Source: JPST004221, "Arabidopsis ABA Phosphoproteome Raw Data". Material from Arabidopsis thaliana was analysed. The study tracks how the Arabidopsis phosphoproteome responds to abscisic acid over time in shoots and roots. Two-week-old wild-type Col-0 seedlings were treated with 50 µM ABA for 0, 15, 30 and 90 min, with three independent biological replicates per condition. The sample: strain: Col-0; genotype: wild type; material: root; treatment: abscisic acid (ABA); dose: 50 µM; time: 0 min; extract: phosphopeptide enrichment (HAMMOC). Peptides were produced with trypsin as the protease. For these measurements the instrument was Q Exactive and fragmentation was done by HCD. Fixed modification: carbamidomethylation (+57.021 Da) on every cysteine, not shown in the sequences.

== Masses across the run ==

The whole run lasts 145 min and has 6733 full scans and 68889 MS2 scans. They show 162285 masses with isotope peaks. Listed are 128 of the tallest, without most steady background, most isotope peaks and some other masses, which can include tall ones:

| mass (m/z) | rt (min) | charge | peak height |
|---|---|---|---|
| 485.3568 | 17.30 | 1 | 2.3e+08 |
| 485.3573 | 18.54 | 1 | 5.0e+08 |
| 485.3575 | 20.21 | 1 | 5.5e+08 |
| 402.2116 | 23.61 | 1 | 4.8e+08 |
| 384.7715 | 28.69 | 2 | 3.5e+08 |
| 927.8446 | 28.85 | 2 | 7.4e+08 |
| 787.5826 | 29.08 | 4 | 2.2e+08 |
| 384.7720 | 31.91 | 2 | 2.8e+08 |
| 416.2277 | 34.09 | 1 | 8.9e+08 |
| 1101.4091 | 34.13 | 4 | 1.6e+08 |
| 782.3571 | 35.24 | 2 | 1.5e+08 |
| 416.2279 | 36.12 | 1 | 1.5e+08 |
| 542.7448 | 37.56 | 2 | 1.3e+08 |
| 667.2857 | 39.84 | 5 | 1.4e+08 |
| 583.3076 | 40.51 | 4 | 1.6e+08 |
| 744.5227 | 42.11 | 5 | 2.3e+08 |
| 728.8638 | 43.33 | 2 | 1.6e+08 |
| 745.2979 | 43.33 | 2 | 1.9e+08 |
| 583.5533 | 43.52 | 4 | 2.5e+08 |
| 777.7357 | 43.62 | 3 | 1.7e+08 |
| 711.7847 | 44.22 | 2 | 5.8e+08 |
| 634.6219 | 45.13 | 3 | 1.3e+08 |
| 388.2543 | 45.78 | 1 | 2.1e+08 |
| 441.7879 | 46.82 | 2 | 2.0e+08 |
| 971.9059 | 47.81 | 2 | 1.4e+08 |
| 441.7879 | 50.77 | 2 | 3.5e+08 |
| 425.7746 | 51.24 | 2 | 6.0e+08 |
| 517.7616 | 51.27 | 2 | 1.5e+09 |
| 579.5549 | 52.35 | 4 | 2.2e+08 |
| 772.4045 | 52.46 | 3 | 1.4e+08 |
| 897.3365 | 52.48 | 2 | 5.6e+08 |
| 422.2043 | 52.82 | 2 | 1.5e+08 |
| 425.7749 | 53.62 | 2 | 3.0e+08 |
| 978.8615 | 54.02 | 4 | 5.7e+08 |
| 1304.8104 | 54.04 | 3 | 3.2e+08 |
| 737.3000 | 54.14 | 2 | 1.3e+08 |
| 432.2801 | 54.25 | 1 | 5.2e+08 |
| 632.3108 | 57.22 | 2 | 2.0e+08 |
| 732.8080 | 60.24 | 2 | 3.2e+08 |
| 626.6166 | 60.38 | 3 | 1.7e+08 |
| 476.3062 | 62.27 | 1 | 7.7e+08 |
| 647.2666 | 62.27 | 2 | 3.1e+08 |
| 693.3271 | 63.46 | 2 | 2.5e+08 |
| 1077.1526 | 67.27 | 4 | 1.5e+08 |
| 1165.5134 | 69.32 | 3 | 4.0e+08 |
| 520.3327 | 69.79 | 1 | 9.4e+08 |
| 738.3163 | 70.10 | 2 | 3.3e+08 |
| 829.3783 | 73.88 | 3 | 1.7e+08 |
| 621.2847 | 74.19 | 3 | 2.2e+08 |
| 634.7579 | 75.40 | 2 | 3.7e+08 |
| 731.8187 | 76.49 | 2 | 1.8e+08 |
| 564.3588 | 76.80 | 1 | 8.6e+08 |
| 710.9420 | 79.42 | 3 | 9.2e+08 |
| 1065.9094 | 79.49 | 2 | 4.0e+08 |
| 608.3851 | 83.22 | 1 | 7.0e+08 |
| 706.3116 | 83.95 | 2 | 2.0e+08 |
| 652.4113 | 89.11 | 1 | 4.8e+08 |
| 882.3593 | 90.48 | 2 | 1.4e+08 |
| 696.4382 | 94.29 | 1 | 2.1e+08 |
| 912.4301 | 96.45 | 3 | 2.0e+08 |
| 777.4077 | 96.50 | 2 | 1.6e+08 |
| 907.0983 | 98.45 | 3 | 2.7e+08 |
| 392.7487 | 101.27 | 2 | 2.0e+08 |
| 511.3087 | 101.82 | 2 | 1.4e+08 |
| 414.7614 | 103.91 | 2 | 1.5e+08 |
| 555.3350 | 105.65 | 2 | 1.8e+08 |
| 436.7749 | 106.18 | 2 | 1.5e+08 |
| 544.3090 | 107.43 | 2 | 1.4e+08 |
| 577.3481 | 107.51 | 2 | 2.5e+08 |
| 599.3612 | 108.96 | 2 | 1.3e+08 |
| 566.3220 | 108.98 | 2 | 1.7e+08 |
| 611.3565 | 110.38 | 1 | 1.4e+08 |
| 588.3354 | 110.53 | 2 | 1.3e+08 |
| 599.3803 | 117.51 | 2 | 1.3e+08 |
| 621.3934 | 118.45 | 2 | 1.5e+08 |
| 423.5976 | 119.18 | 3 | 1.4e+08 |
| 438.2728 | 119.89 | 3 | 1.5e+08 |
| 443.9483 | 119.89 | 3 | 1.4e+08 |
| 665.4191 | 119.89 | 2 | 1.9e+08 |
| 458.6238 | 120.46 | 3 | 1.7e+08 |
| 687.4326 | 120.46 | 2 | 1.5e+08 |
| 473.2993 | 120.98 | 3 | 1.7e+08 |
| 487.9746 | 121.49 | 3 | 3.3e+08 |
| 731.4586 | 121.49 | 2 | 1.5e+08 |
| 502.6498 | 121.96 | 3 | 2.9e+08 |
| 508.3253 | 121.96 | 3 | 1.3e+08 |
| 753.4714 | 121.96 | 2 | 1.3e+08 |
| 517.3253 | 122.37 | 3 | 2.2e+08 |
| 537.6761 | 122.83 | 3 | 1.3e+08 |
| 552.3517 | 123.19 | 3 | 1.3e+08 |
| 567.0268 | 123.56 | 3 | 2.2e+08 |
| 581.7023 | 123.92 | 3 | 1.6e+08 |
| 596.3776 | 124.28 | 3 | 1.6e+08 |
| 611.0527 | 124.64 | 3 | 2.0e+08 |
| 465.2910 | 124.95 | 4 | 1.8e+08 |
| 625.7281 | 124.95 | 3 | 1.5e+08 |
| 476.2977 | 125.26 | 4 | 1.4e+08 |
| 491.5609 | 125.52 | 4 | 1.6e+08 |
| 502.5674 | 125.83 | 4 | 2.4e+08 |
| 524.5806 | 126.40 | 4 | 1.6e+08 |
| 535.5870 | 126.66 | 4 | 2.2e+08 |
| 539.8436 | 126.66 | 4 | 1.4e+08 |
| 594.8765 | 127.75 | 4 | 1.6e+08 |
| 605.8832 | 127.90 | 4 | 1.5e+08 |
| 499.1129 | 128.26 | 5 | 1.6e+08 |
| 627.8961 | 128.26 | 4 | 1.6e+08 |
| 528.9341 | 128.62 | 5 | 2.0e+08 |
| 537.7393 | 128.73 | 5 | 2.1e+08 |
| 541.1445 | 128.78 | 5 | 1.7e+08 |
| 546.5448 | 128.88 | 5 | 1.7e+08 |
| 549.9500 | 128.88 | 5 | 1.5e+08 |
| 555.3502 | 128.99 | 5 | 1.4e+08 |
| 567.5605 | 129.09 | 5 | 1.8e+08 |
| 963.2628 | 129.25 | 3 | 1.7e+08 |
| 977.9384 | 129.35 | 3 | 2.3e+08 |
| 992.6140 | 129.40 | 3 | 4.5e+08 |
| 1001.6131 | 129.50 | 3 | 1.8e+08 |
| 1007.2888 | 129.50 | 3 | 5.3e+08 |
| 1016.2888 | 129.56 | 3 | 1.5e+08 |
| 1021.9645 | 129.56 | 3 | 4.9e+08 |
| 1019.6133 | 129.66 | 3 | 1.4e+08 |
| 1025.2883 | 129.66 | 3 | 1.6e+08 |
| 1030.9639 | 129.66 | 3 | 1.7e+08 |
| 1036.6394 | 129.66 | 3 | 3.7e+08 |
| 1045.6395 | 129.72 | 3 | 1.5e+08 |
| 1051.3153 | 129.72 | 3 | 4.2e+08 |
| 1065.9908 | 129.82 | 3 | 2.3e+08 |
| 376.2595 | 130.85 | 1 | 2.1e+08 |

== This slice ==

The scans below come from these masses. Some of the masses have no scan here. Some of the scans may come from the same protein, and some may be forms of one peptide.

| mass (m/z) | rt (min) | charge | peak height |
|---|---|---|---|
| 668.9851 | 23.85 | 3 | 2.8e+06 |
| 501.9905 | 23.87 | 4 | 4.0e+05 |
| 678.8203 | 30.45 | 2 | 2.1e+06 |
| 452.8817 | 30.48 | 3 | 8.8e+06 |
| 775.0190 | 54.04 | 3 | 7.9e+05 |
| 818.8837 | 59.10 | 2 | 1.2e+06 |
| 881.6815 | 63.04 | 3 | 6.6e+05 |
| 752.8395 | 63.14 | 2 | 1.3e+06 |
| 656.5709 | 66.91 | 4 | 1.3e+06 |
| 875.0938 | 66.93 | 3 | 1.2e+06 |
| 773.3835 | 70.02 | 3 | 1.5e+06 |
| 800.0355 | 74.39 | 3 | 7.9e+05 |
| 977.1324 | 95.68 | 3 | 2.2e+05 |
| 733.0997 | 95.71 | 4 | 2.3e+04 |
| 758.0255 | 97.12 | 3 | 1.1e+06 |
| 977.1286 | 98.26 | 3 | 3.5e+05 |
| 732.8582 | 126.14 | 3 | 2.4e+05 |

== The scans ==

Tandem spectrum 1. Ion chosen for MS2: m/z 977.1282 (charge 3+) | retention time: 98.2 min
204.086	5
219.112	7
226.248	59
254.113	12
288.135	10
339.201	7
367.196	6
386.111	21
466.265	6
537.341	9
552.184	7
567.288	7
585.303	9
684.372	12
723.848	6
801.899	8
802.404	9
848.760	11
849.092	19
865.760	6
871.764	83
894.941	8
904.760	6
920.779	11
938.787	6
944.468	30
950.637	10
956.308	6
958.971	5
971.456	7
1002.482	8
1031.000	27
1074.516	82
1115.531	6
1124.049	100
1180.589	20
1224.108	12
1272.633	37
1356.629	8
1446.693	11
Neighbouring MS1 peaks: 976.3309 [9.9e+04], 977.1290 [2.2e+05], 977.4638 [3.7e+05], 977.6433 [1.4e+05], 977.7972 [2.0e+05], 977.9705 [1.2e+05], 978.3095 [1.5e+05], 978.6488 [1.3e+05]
Candidates, best first:
1) AFS(+79.97)PSIVSGSQWRPGSPFQSQNETVR (confidence 0.90)
From: Similarity to transcription regulator (Q9FK48)
Marked peaks: [(1124.049, "y20++"), (1074.516, "y19++"), (1272.633, "y23++"), (944.468, "p-H3PO4+++"), (1031.000, "y18++"), (386.111, "b3"), (1180.589, "y21++"), (849.092, "y23+++ 13C"), (1224.108, "y22++"), (684.372, "b7-H3PO4"), (1446.693, "y13"), (848.760, "y23+++"), (288.135, "b3-H3PO4"), (585.303, "b6-H3PO4"), (802.404, "y14++ 13C"), (801.899, "y14++"), (894.941, "y15++"), (1002.482, "y17++"), (971.456, "p-NH3+++"), (219.112, "b2"), (552.184, "b5-H2O"), (723.848, "y13++"), (1115.531, "y20-NH3++"), (958.971, "y16++")]

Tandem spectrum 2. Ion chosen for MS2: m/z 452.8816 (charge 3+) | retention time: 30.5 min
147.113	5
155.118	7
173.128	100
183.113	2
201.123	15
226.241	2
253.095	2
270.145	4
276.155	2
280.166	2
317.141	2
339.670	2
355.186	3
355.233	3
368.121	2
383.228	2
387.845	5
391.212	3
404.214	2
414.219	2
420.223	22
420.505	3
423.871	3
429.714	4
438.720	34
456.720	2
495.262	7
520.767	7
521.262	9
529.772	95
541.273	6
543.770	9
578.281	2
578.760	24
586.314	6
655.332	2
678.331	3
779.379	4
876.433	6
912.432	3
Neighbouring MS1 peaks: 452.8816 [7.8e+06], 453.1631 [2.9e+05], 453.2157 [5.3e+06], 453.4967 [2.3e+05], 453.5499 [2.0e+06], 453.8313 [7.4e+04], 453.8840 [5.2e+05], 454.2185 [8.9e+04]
Candidates, best first:
1) SIS(+79.97)LPTHHQEK (confidence 0.99)
From: Similarity to transcription regulator (Q9FK48)
Marked peaks: [(173.128, "a2"), (529.772, "y9-H3PO4++"), (438.720, "y7++"), (578.760, "y9++"), (420.223, "p-H3PO4+++"), (201.123, "b2"), (495.262, "y8++"), (586.314, "y10-H3PO4++"), (876.433, "y7"), (541.273, "y4"), (147.113, "y1"), (779.379, "y6"), (429.714, "y7-H2O++"), (270.145, "b3-H3PO4"), (678.331, "y5"), (423.871, "y10+++"), (183.113, "b2-H2O"), (339.670, "y5++"), (383.228, "b4-H3PO4"), (404.214, "y3"), (276.155, "y2"), (368.121, "b3")]

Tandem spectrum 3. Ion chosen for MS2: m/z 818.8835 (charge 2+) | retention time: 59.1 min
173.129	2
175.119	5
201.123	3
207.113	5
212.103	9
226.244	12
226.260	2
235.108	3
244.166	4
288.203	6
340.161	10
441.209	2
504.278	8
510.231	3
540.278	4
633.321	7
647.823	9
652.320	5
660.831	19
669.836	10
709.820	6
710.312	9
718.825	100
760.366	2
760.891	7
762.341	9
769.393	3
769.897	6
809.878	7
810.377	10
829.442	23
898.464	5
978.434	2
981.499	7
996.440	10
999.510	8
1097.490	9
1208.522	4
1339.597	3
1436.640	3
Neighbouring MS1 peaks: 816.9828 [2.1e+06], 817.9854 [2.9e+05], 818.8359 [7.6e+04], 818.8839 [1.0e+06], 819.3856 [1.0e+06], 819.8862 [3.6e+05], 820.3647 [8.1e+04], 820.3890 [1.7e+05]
Candidates, best first:
1) LSPNQTS(+79.97)PVESELR (confidence 0.99)
From: Pleckstrin homology (PH) domain-containing protein (DL4605C, F4JNE2)
Marked peaks: [(718.825, "y12++"), (829.442, "y7"), (340.161, "PNQ internal"), (669.836, "y12-H3PO4++"), (810.377, "p-NH3++"), (996.440, "y8"), (710.312, "y12-NH3++"), (1097.490, "y9"), (212.103, "PN internal"), (762.341, "y13++"), (999.510, "y9-H3PO4"), (504.278, "y4"), (809.878, "p-H2O++"), (633.321, "y5"), (709.820, "y12-H2O++"), (288.203, "y2"), (769.897, "p-H3PO4++"), (175.119, "y1"), (898.464, "y8-H3PO4"), (540.278, "b5"), (1208.522, "y10-NH3"), (201.123, "b2"), (1436.640, "y12"), (1339.597, "y11"), (441.209, "PNQT internal"), (978.434, "y8-H2O"), (173.129, "a2")]

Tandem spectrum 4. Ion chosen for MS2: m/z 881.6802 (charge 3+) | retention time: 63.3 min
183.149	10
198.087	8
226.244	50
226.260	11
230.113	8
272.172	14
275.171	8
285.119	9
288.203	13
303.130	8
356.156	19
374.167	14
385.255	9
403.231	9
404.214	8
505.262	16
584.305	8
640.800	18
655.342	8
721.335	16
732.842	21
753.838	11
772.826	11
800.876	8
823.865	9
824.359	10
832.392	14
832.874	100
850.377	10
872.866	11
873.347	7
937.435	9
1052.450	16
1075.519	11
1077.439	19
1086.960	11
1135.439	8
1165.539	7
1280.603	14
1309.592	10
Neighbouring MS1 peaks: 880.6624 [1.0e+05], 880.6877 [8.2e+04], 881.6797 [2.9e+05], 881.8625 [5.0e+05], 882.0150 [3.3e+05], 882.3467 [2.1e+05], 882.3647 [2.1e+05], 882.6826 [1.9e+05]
Candidates, best first:
1) ASGSAPIAGLSDTSS(+79.97)DS(+79.97)EESETEQK (confidence 0.15)
2) ASGSAPIAGLS(+79.97)DTSSDS(+79.97)EESETEQK (confidence 0.15)
3) ASGSAPIAGLSDTS(+79.97)SDS(+79.97)EESETEQK (confidence 0.15)
4) ASGSAPIAGLS(+79.97)DTSS(+79.97)DSEESETEQK (confidence 0.10)
From: Pleckstrin homology (PH) domain-containing protein (DL4605C, F4JNE2), if the peptide is right
Marked peaks for the first candidate: [(356.156, "b5-H2O"), (505.262, "y4"), (721.335, "y6"), (374.167, "b5"), (850.377, "y7"), (285.119, "b4-H2O"), (275.171, "y2"), (198.087, "b3-H2O"), (404.214, "y3"), (584.305, "b7"), (303.130, "b4"), (655.342, "b8"), (1135.439, "y20++")]

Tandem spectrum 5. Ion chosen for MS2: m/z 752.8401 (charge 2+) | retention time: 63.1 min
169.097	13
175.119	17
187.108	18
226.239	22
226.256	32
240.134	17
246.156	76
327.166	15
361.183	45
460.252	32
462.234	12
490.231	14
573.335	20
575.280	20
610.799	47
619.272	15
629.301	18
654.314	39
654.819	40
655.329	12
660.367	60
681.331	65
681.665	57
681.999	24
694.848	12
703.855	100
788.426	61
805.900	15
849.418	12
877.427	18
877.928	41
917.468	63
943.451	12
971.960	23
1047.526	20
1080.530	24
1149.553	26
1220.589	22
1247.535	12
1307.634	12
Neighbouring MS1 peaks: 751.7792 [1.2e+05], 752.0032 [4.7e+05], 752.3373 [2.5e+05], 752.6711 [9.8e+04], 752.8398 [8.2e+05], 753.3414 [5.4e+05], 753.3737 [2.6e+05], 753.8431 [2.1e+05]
Candidates, best first:
1) VSAS(+79.97)YEQSLVDAR (confidence 0.99)
From: Similarity to transcription regulator (Q9FK48)
Marked peaks: [(703.855, "p-H3PO4++"), (246.156, "y2"), (917.468, "y8"), (788.426, "y7"), (660.367, "y6"), (610.799, "y11-H3PO4++"), (361.183, "y3"), (654.819, "y12-H3PO4++ 13C"), (654.314, "y12-H3PO4++"), (460.252, "y4"), (1149.553, "y10-H3PO4"), (1080.530, "y9"), (1220.589, "y11-H3PO4"), (573.335, "y5"), (575.280, "y10-H3PO4++"), (187.108, "b2"), (240.134, "b3-H2O"), (175.119, "y1"), (619.272, "b6-H3PO4"), (327.166, "b4-H3PO4"), (490.231, "b5-H3PO4"), (169.097, "b2-H2O"), (1247.535, "y10"), (1307.634, "y12-H3PO4")]

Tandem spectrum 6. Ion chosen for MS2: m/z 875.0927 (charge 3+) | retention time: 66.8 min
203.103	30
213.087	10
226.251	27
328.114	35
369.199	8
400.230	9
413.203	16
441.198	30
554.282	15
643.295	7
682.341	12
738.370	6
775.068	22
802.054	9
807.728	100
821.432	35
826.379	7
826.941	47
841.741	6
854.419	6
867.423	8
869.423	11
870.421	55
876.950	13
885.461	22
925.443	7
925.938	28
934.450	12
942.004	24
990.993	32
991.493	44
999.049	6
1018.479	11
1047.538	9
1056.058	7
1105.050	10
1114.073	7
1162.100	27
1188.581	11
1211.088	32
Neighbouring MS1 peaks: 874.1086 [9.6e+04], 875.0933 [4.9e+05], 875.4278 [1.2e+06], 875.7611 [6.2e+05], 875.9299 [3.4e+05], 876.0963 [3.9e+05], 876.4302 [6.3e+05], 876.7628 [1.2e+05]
Candidates, best first:
1) TTPDDIIQPTRPQPLNS(+79.97)VNSGHR (confidence 0.45)
2) TTPDDIIQPTRPQPLNSVNS(+79.97)GHR (confidence 0.40)
From: Pleckstrin homology (PH) domain-containing protein (DL4605C, F4JNE2)
Marked peaks for the first candidate: [(807.728, "y21+++"), (870.421, "y15++"), (991.493, "y17++ 13C"), (821.432, "y15-H3PO4++"), (328.114, "PDD internal"), (990.993, "y17++"), (1211.088, "y21++"), (203.103, "b2"), (441.198, "PDDI internal"), (925.938, "y16-NH3++"), (1162.100, "y21-H3PO4++"), (942.004, "y17-H3PO4++"), (885.461, "b16-H2O++"), (554.282, "PDDII internal"), (682.341, "PDDIIQ internal"), (934.450, "y16++"), (869.423, "p-NH3+++"), (1105.050, "y19++"), (213.087, "PD internal"), (1047.538, "y18++"), (369.199, "y3"), (1056.058, "y19-H3PO4++"), (925.443, "y16-H2O++"), (643.295, "b6"), (738.370, "b7-H2O")]

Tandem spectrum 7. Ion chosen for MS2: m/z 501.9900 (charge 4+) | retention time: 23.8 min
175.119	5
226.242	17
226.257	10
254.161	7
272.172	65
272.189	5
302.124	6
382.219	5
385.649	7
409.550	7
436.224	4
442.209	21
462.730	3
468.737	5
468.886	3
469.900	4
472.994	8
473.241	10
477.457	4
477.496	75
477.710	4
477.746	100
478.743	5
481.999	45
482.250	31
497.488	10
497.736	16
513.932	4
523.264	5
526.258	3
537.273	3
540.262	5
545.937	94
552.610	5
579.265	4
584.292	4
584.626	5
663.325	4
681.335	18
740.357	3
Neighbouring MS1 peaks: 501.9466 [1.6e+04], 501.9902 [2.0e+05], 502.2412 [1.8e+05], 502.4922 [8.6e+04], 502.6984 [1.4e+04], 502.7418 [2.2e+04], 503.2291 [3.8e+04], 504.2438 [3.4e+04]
Candidates, best first:
1) RPQPSDSERPRPYS(+79.97)PR (confidence 0.80)
2) RPQPSDS(+79.97)ERPRPYSPR (confidence 0.05)
From: Similarity to transcription regulator (Q9FK48)
Marked peaks for the first candidate: [(477.746, "p-H3PO4++++ 13C"), (477.496, "p-H3PO4++++"), (272.172, "y2"), (442.209, "y10+++"), (681.335, "b6"), (497.736, "p-NH3++++"), (497.488, "p-H2O++++"), (254.161, "b2"), (382.219, "b3"), (175.119, "y1"), (436.224, "b11+++"), (663.325, "b6-H2O")]

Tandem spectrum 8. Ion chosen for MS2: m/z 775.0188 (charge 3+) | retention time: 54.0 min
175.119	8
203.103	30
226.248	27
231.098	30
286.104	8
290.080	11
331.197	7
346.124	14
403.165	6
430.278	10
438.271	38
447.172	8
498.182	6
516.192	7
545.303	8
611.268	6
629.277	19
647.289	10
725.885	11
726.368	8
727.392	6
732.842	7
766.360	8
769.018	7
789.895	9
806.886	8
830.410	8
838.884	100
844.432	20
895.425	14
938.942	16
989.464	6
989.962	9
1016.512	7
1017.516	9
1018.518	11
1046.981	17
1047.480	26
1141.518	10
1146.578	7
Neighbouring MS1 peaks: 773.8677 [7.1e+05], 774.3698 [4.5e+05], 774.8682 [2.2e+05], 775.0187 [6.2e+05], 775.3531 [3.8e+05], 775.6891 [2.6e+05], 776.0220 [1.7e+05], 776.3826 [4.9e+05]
Candidates, best first:
1) TEDTSLPDSSAEM(+15.99)VPKT(+79.97)PPPK (confidence 0.90)
From: Similarity to transcription regulator (Q9FK48)
Marked peaks: [(838.884, "y15++"), (438.271, "y4"), (203.103, "a2"), (231.098, "b2"), (1047.480, "y19++ 13C"), (844.432, "y7"), (629.277, "b6-H2O"), (1046.981, "y19++"), (938.942, "y17++"), (895.425, "y16++"), (346.124, "b3"), (647.289, "b6"), (989.962, "y18++ 13C"), (789.895, "y15-H3PO4++"), (806.886, "y15-CH4SO++"), (447.172, "b4"), (516.192, "b5-H2O"), (732.842, "y13++"), (769.018, "p-H2O+++"), (989.464, "y18++")]

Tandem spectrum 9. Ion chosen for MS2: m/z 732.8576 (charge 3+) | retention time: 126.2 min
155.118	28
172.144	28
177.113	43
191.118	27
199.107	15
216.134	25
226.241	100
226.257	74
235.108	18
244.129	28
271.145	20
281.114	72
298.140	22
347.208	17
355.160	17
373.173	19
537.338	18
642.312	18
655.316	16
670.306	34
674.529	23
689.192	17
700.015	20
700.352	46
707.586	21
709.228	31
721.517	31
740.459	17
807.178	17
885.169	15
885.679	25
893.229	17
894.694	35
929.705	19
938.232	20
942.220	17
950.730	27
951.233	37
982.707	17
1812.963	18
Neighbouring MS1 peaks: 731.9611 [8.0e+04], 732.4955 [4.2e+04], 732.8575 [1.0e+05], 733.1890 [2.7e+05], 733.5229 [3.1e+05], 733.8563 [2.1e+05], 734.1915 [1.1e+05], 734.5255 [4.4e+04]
Candidates, best first: none found

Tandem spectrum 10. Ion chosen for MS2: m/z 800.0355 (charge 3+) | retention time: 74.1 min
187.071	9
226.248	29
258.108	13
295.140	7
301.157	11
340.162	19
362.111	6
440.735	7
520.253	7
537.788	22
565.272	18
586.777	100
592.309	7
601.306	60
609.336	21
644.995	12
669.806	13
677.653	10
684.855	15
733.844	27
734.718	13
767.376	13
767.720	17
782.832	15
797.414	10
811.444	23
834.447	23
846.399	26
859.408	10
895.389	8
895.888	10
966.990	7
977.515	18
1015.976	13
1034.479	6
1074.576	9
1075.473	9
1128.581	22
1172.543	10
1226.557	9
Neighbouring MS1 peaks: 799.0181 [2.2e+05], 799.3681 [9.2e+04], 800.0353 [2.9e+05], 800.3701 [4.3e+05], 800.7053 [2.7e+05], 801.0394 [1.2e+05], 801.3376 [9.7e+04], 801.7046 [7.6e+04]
Candidates, best first:
1) VGIPNQPQPS(+79.97)QPPS(+79.97)PIPANGSR (confidence 0.90)
From: Similarity to transcription regulator (Q9FK48)
Marked peaks: [(586.777, "y11++"), (601.306, "y6"), (733.844, "y14-H3PO4++"), (846.399, "y16-H3PO4++"), (811.444, "y8"), (834.447, "b8"), (537.788, "y11-H3PO4++"), (1128.581, "b11-H3PO4"), (609.336, "b6"), (340.162, "PNQ internal"), (977.515, "y10-H3PO4"), (565.272, "PNQPQ internal"), (782.832, "y14++"), (1015.976, "y19-H3PO4++"), (767.376, "p-H3PO4+++"), (301.157, "y6++"), (895.888, "y16++ 13C"), (1172.543, "y11"), (1074.576, "y11-H3PO4"), (1226.557, "b11"), (895.389, "y16++"), (440.735, "y9-H3PO4++"), (592.309, "b6-NH3"), (362.111, "PPS(+79.97) internal")]

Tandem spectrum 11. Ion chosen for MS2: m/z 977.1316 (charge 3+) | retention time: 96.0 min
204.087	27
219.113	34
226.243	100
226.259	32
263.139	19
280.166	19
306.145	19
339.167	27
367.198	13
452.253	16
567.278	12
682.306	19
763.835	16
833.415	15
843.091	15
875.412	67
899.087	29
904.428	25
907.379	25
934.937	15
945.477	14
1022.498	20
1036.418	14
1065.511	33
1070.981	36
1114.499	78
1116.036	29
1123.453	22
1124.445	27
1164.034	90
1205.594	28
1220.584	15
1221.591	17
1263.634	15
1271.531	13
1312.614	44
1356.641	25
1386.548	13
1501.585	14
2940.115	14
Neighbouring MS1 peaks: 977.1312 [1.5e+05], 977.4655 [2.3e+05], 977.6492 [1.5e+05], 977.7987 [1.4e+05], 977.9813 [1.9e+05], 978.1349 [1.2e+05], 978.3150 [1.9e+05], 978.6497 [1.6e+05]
Candidates, best first:
1) AFSPSIVSGSQWRPGS(+79.97)PFQSQNETVR (confidence 0.90)
From: Similarity to transcription regulator (Q9FK48)
Marked peaks: [(1164.034, "y20++"), (1114.499, "y19++"), (875.412, "y23+++"), (1312.614, "y23++"), (1070.981, "y18++"), (219.113, "b2"), (1065.511, "y19-H3PO4++"), (1205.594, "y10"), (904.428, "y24+++"), (306.145, "b3"), (763.835, "y13++"), (1263.634, "y23-H3PO4++"), (1220.584, "y21++"), (833.415, "y7"), (934.937, "y15++")]

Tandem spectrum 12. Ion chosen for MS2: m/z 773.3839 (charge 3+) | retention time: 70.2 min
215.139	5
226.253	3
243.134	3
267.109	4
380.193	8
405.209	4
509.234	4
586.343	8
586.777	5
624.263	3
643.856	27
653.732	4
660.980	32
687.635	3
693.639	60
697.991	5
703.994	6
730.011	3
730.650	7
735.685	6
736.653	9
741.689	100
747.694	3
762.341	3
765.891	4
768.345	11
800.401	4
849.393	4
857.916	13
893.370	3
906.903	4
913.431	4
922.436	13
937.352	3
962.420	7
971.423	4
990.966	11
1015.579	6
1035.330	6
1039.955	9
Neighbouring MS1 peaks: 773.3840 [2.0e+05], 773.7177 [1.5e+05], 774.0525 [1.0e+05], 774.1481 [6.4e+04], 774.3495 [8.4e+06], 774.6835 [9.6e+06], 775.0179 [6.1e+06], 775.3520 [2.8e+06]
Candidates, best first:
1) VGIPNQPQPSQPPS(+79.97)PIPANGSR (confidence 0.30)
2) VGIPNQPQPSQPPSPIPANGS(+79.97)R (confidence 0.30)
From: Similarity to transcription regulator (Q9FK48), if the peptide is right
Marked peaks for the first candidate: [(586.777, "y11++")]

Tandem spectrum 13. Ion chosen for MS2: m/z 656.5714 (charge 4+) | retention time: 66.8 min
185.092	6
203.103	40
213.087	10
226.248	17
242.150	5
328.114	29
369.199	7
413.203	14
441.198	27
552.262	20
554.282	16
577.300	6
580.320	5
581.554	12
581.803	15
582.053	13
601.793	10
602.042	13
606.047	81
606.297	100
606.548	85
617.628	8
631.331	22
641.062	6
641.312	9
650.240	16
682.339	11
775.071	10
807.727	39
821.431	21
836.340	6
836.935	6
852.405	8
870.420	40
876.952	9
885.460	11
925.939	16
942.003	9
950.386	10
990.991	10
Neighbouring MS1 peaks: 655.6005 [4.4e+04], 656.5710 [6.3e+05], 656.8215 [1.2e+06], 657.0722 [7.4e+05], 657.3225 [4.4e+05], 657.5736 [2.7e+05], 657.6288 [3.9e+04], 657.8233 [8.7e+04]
Candidates, best first:
1) TTPDDIIQPTRPQPLNSVNS(+79.97)GHR (confidence 0.90)
From: Pleckstrin homology (PH) domain-containing protein (DL4605C, F4JNE2)
Marked peaks: [(606.297, "y21++++ 13C"), (606.548, "y21++++ 13C2"), (606.047, "y21++++"), (870.420, "y15++"), (203.103, "b2"), (807.727, "y21+++"), (328.114, "PDD internal"), (441.198, "PDDI internal"), (821.431, "y15-H3PO4++"), (552.262, "y5-H3PO4"), (650.240, "y5"), (554.282, "PDDII internal"), (925.939, "y16-NH3++"), (885.460, "b16-H2O++"), (682.339, "PDDIIQ internal"), (990.991, "y17++"), (950.386, "y8"), (942.003, "y17-H3PO4++"), (852.405, "y8-H3PO4"), (369.199, "y3"), (836.340, "y7"), (185.092, "b2-H2O"), (580.320, "PTRPQ internal")]

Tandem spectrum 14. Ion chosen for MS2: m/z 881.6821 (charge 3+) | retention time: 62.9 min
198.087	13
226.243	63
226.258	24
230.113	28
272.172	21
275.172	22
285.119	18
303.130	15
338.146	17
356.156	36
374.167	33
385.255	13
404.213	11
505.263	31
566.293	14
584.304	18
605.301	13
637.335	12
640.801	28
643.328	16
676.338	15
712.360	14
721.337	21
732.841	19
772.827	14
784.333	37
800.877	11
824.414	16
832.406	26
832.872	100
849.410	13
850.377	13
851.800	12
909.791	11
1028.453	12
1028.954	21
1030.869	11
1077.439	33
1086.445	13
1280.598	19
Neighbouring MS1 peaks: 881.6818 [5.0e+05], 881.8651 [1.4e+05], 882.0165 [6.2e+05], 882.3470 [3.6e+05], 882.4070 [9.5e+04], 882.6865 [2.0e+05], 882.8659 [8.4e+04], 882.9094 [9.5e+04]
Candidates, best first:
1) ASGSAPIAGLSDTSS(+79.97)DS(+79.97)EESETEQK (confidence 0.20)
2) ASGSAPIAGLSDTS(+79.97)SDS(+79.97)EESETEQK (confidence 0.15)
3) ASGSAPIAGLS(+79.97)DTSSDS(+79.97)EESETEQK (confidence 0.15)
4) ASGSAPIAGLSDTS(+79.97)S(+79.97)DSEESETEQK (confidence 0.10)
From: Pleckstrin homology (PH) domain-containing protein (DL4605C, F4JNE2), if the peptide is right
Marked peaks for the first candidate: [(356.156, "b5-H2O"), (374.167, "b5"), (505.263, "y4"), (275.172, "y2"), (721.337, "y6"), (285.119, "b4-H2O"), (584.304, "b7"), (303.130, "b4"), (566.293, "b7-H2O"), (712.360, "b9"), (850.377, "y7"), (1086.445, "y20-H3PO4++"), (198.087, "b3-H2O"), (637.335, "b8-H2O"), (404.213, "y3"), (909.791, "y15++")]

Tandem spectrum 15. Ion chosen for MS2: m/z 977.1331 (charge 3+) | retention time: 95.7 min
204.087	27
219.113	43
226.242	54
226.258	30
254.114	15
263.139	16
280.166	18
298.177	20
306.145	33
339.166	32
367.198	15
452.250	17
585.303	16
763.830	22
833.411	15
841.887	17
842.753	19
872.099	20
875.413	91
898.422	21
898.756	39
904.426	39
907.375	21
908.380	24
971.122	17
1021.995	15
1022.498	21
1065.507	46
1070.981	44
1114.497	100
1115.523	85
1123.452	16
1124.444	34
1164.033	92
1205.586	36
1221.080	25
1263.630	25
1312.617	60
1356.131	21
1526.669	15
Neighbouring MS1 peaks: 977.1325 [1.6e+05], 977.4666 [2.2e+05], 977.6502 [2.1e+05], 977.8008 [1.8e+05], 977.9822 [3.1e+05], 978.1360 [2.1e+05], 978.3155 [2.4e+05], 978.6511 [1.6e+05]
The same precursor as scan 11 and at about the same time. Recurring here: that scan's y10, y13++, y18++, y19++, y20++, y23++, y23+++ and y24+++.
Candidates, best first:
1) AFSPSIVSGSQWRPGS(+79.97)PFQSQNETVR (confidence 0.90)
From: Similarity to transcription regulator (Q9FK48)
Marked peaks: [(1114.497, "y19++"), (1164.033, "y20++"), (875.413, "y23+++"), (1312.617, "y23++"), (1065.507, "y19-H3PO4++"), (1070.981, "y18++"), (219.113, "b2"), (904.426, "y24+++"), (1205.586, "y10"), (306.145, "b3"), (1263.630, "y23-H3PO4++"), (763.830, "y13++"), (1022.498, "y18-H3PO4++ 13C"), (1356.131, "y24++"), (298.177, "PSI internal"), (280.166, "PSI-H2O internal"), (971.122, "p-H2O+++"), (841.887, "y14++"), (585.303, "b6-H2O"), (1021.995, "y18-H3PO4++"), (1526.669, "y13"), (833.411, "y7")]

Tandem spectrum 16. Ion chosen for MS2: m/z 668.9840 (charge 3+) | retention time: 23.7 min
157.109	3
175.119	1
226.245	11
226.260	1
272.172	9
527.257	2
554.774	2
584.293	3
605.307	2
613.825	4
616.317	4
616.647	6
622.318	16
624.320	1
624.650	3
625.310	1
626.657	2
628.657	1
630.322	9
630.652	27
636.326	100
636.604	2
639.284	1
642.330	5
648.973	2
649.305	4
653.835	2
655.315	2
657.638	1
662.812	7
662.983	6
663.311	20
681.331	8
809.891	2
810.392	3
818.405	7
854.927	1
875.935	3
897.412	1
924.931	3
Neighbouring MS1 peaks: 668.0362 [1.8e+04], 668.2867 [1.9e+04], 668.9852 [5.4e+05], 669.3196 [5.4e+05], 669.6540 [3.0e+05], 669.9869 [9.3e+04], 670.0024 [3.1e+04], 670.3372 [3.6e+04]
Candidates, best first:
1) RPQPSDSERPRPYS(+79.97)PR (confidence 0.90)
From: Similarity to transcription regulator (Q9FK48)
Marked peaks: [(636.326, "p-H3PO4+++"), (663.311, "p-NH3+++"), (272.172, "y2"), (681.331, "b6"), (662.812, "y10++"), (818.405, "b14-H3PO4++"), (662.983, "p-H2O+++"), (613.825, "y10-H3PO4++"), (875.935, "y15-H3PO4++"), (924.931, "y15++"), (157.109, "y1-H2O"), (554.774, "y8++"), (653.835, "b11++"), (527.257, "b9++"), (175.119, "y1"), (897.412, "b8")]

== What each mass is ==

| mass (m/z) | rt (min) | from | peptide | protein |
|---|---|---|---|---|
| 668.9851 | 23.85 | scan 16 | RPQPSDSERPRPYS(+79.97)PR | Similarity to transcription regulator (Q9FK48) |
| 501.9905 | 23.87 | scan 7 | RPQPSDSERPRPYS(+79.97)PR (site uncertain) | Similarity to transcription regulator (Q9FK48) |
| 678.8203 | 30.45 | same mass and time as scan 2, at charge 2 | SIS(+79.97)LPTHHQEK | Similarity to transcription regulator (Q9FK48) |
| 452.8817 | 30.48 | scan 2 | SIS(+79.97)LPTHHQEK | Similarity to transcription regulator (Q9FK48) |
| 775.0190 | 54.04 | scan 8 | TEDTSLPDSSAEM(+15.99)VPKT(+79.97)PPPK | Similarity to transcription regulator (Q9FK48) |
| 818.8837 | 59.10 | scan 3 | LSPNQTS(+79.97)PVESELR | Pleckstrin homology (PH) domain-containing protein (F4JNE2) |
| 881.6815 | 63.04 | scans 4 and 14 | ASGSAPIAGLSDTSS(+79.97)DS(+79.97)EESETEQK (only a guess) | Pleckstrin homology (PH) domain-containing protein (F4JNE2), if the peptide is right |
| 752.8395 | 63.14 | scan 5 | VSAS(+79.97)YEQSLVDAR | Similarity to transcription regulator (Q9FK48) |
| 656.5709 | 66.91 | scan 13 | TTPDDIIQPTRPQPLNSVNS(+79.97)GHR | Pleckstrin homology (PH) domain-containing protein (F4JNE2) |
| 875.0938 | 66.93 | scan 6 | TTPDDIIQPTRPQPLNS(+79.97)VNSGHR (site uncertain) | Pleckstrin homology (PH) domain-containing protein (F4JNE2) |
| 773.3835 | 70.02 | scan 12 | VGIPNQPQPSQPPS(+79.97)PIPANGSR (only a guess) | Similarity to transcription regulator (Q9FK48), if the peptide is right |
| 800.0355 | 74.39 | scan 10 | VGIPNQPQPS(+79.97)QPPS(+79.97)PIPANGSR | Similarity to transcription regulator (Q9FK48) |
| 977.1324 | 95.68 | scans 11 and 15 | AFSPSIVSGSQWRPGS(+79.97)PFQSQNETVR | Similarity to transcription regulator (Q9FK48) |
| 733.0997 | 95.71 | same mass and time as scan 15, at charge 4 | AFSPSIVSGSQWRPGS(+79.97)PFQSQNETVR | Similarity to transcription regulator (Q9FK48) |
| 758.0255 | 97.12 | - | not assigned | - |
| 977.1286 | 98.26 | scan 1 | AFS(+79.97)PSIVSGSQWRPGSPFQSQNETVR | Similarity to transcription regulator (Q9FK48) |
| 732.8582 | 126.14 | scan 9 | not assigned | - |

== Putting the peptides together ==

- Scans 1, 2, 5, 7, 8, 10, 11, 15 and 16: 6 peptides of Similarity to transcription regulator (Q9FK48). These scans cover residues 76-88, 271-302, 384-405, 464-489 and 747-762 of its 889 residues. Scan 12 may belong here too.
- Scans 3, 6 and 13: 2 peptides of Pleckstrin homology (PH) domain-containing protein (DL4605C, F4JNE2). These scans cover residues 2193-2215 and 2638-2651 of its 4219 residues. Scans 4 and 14 may belong here too.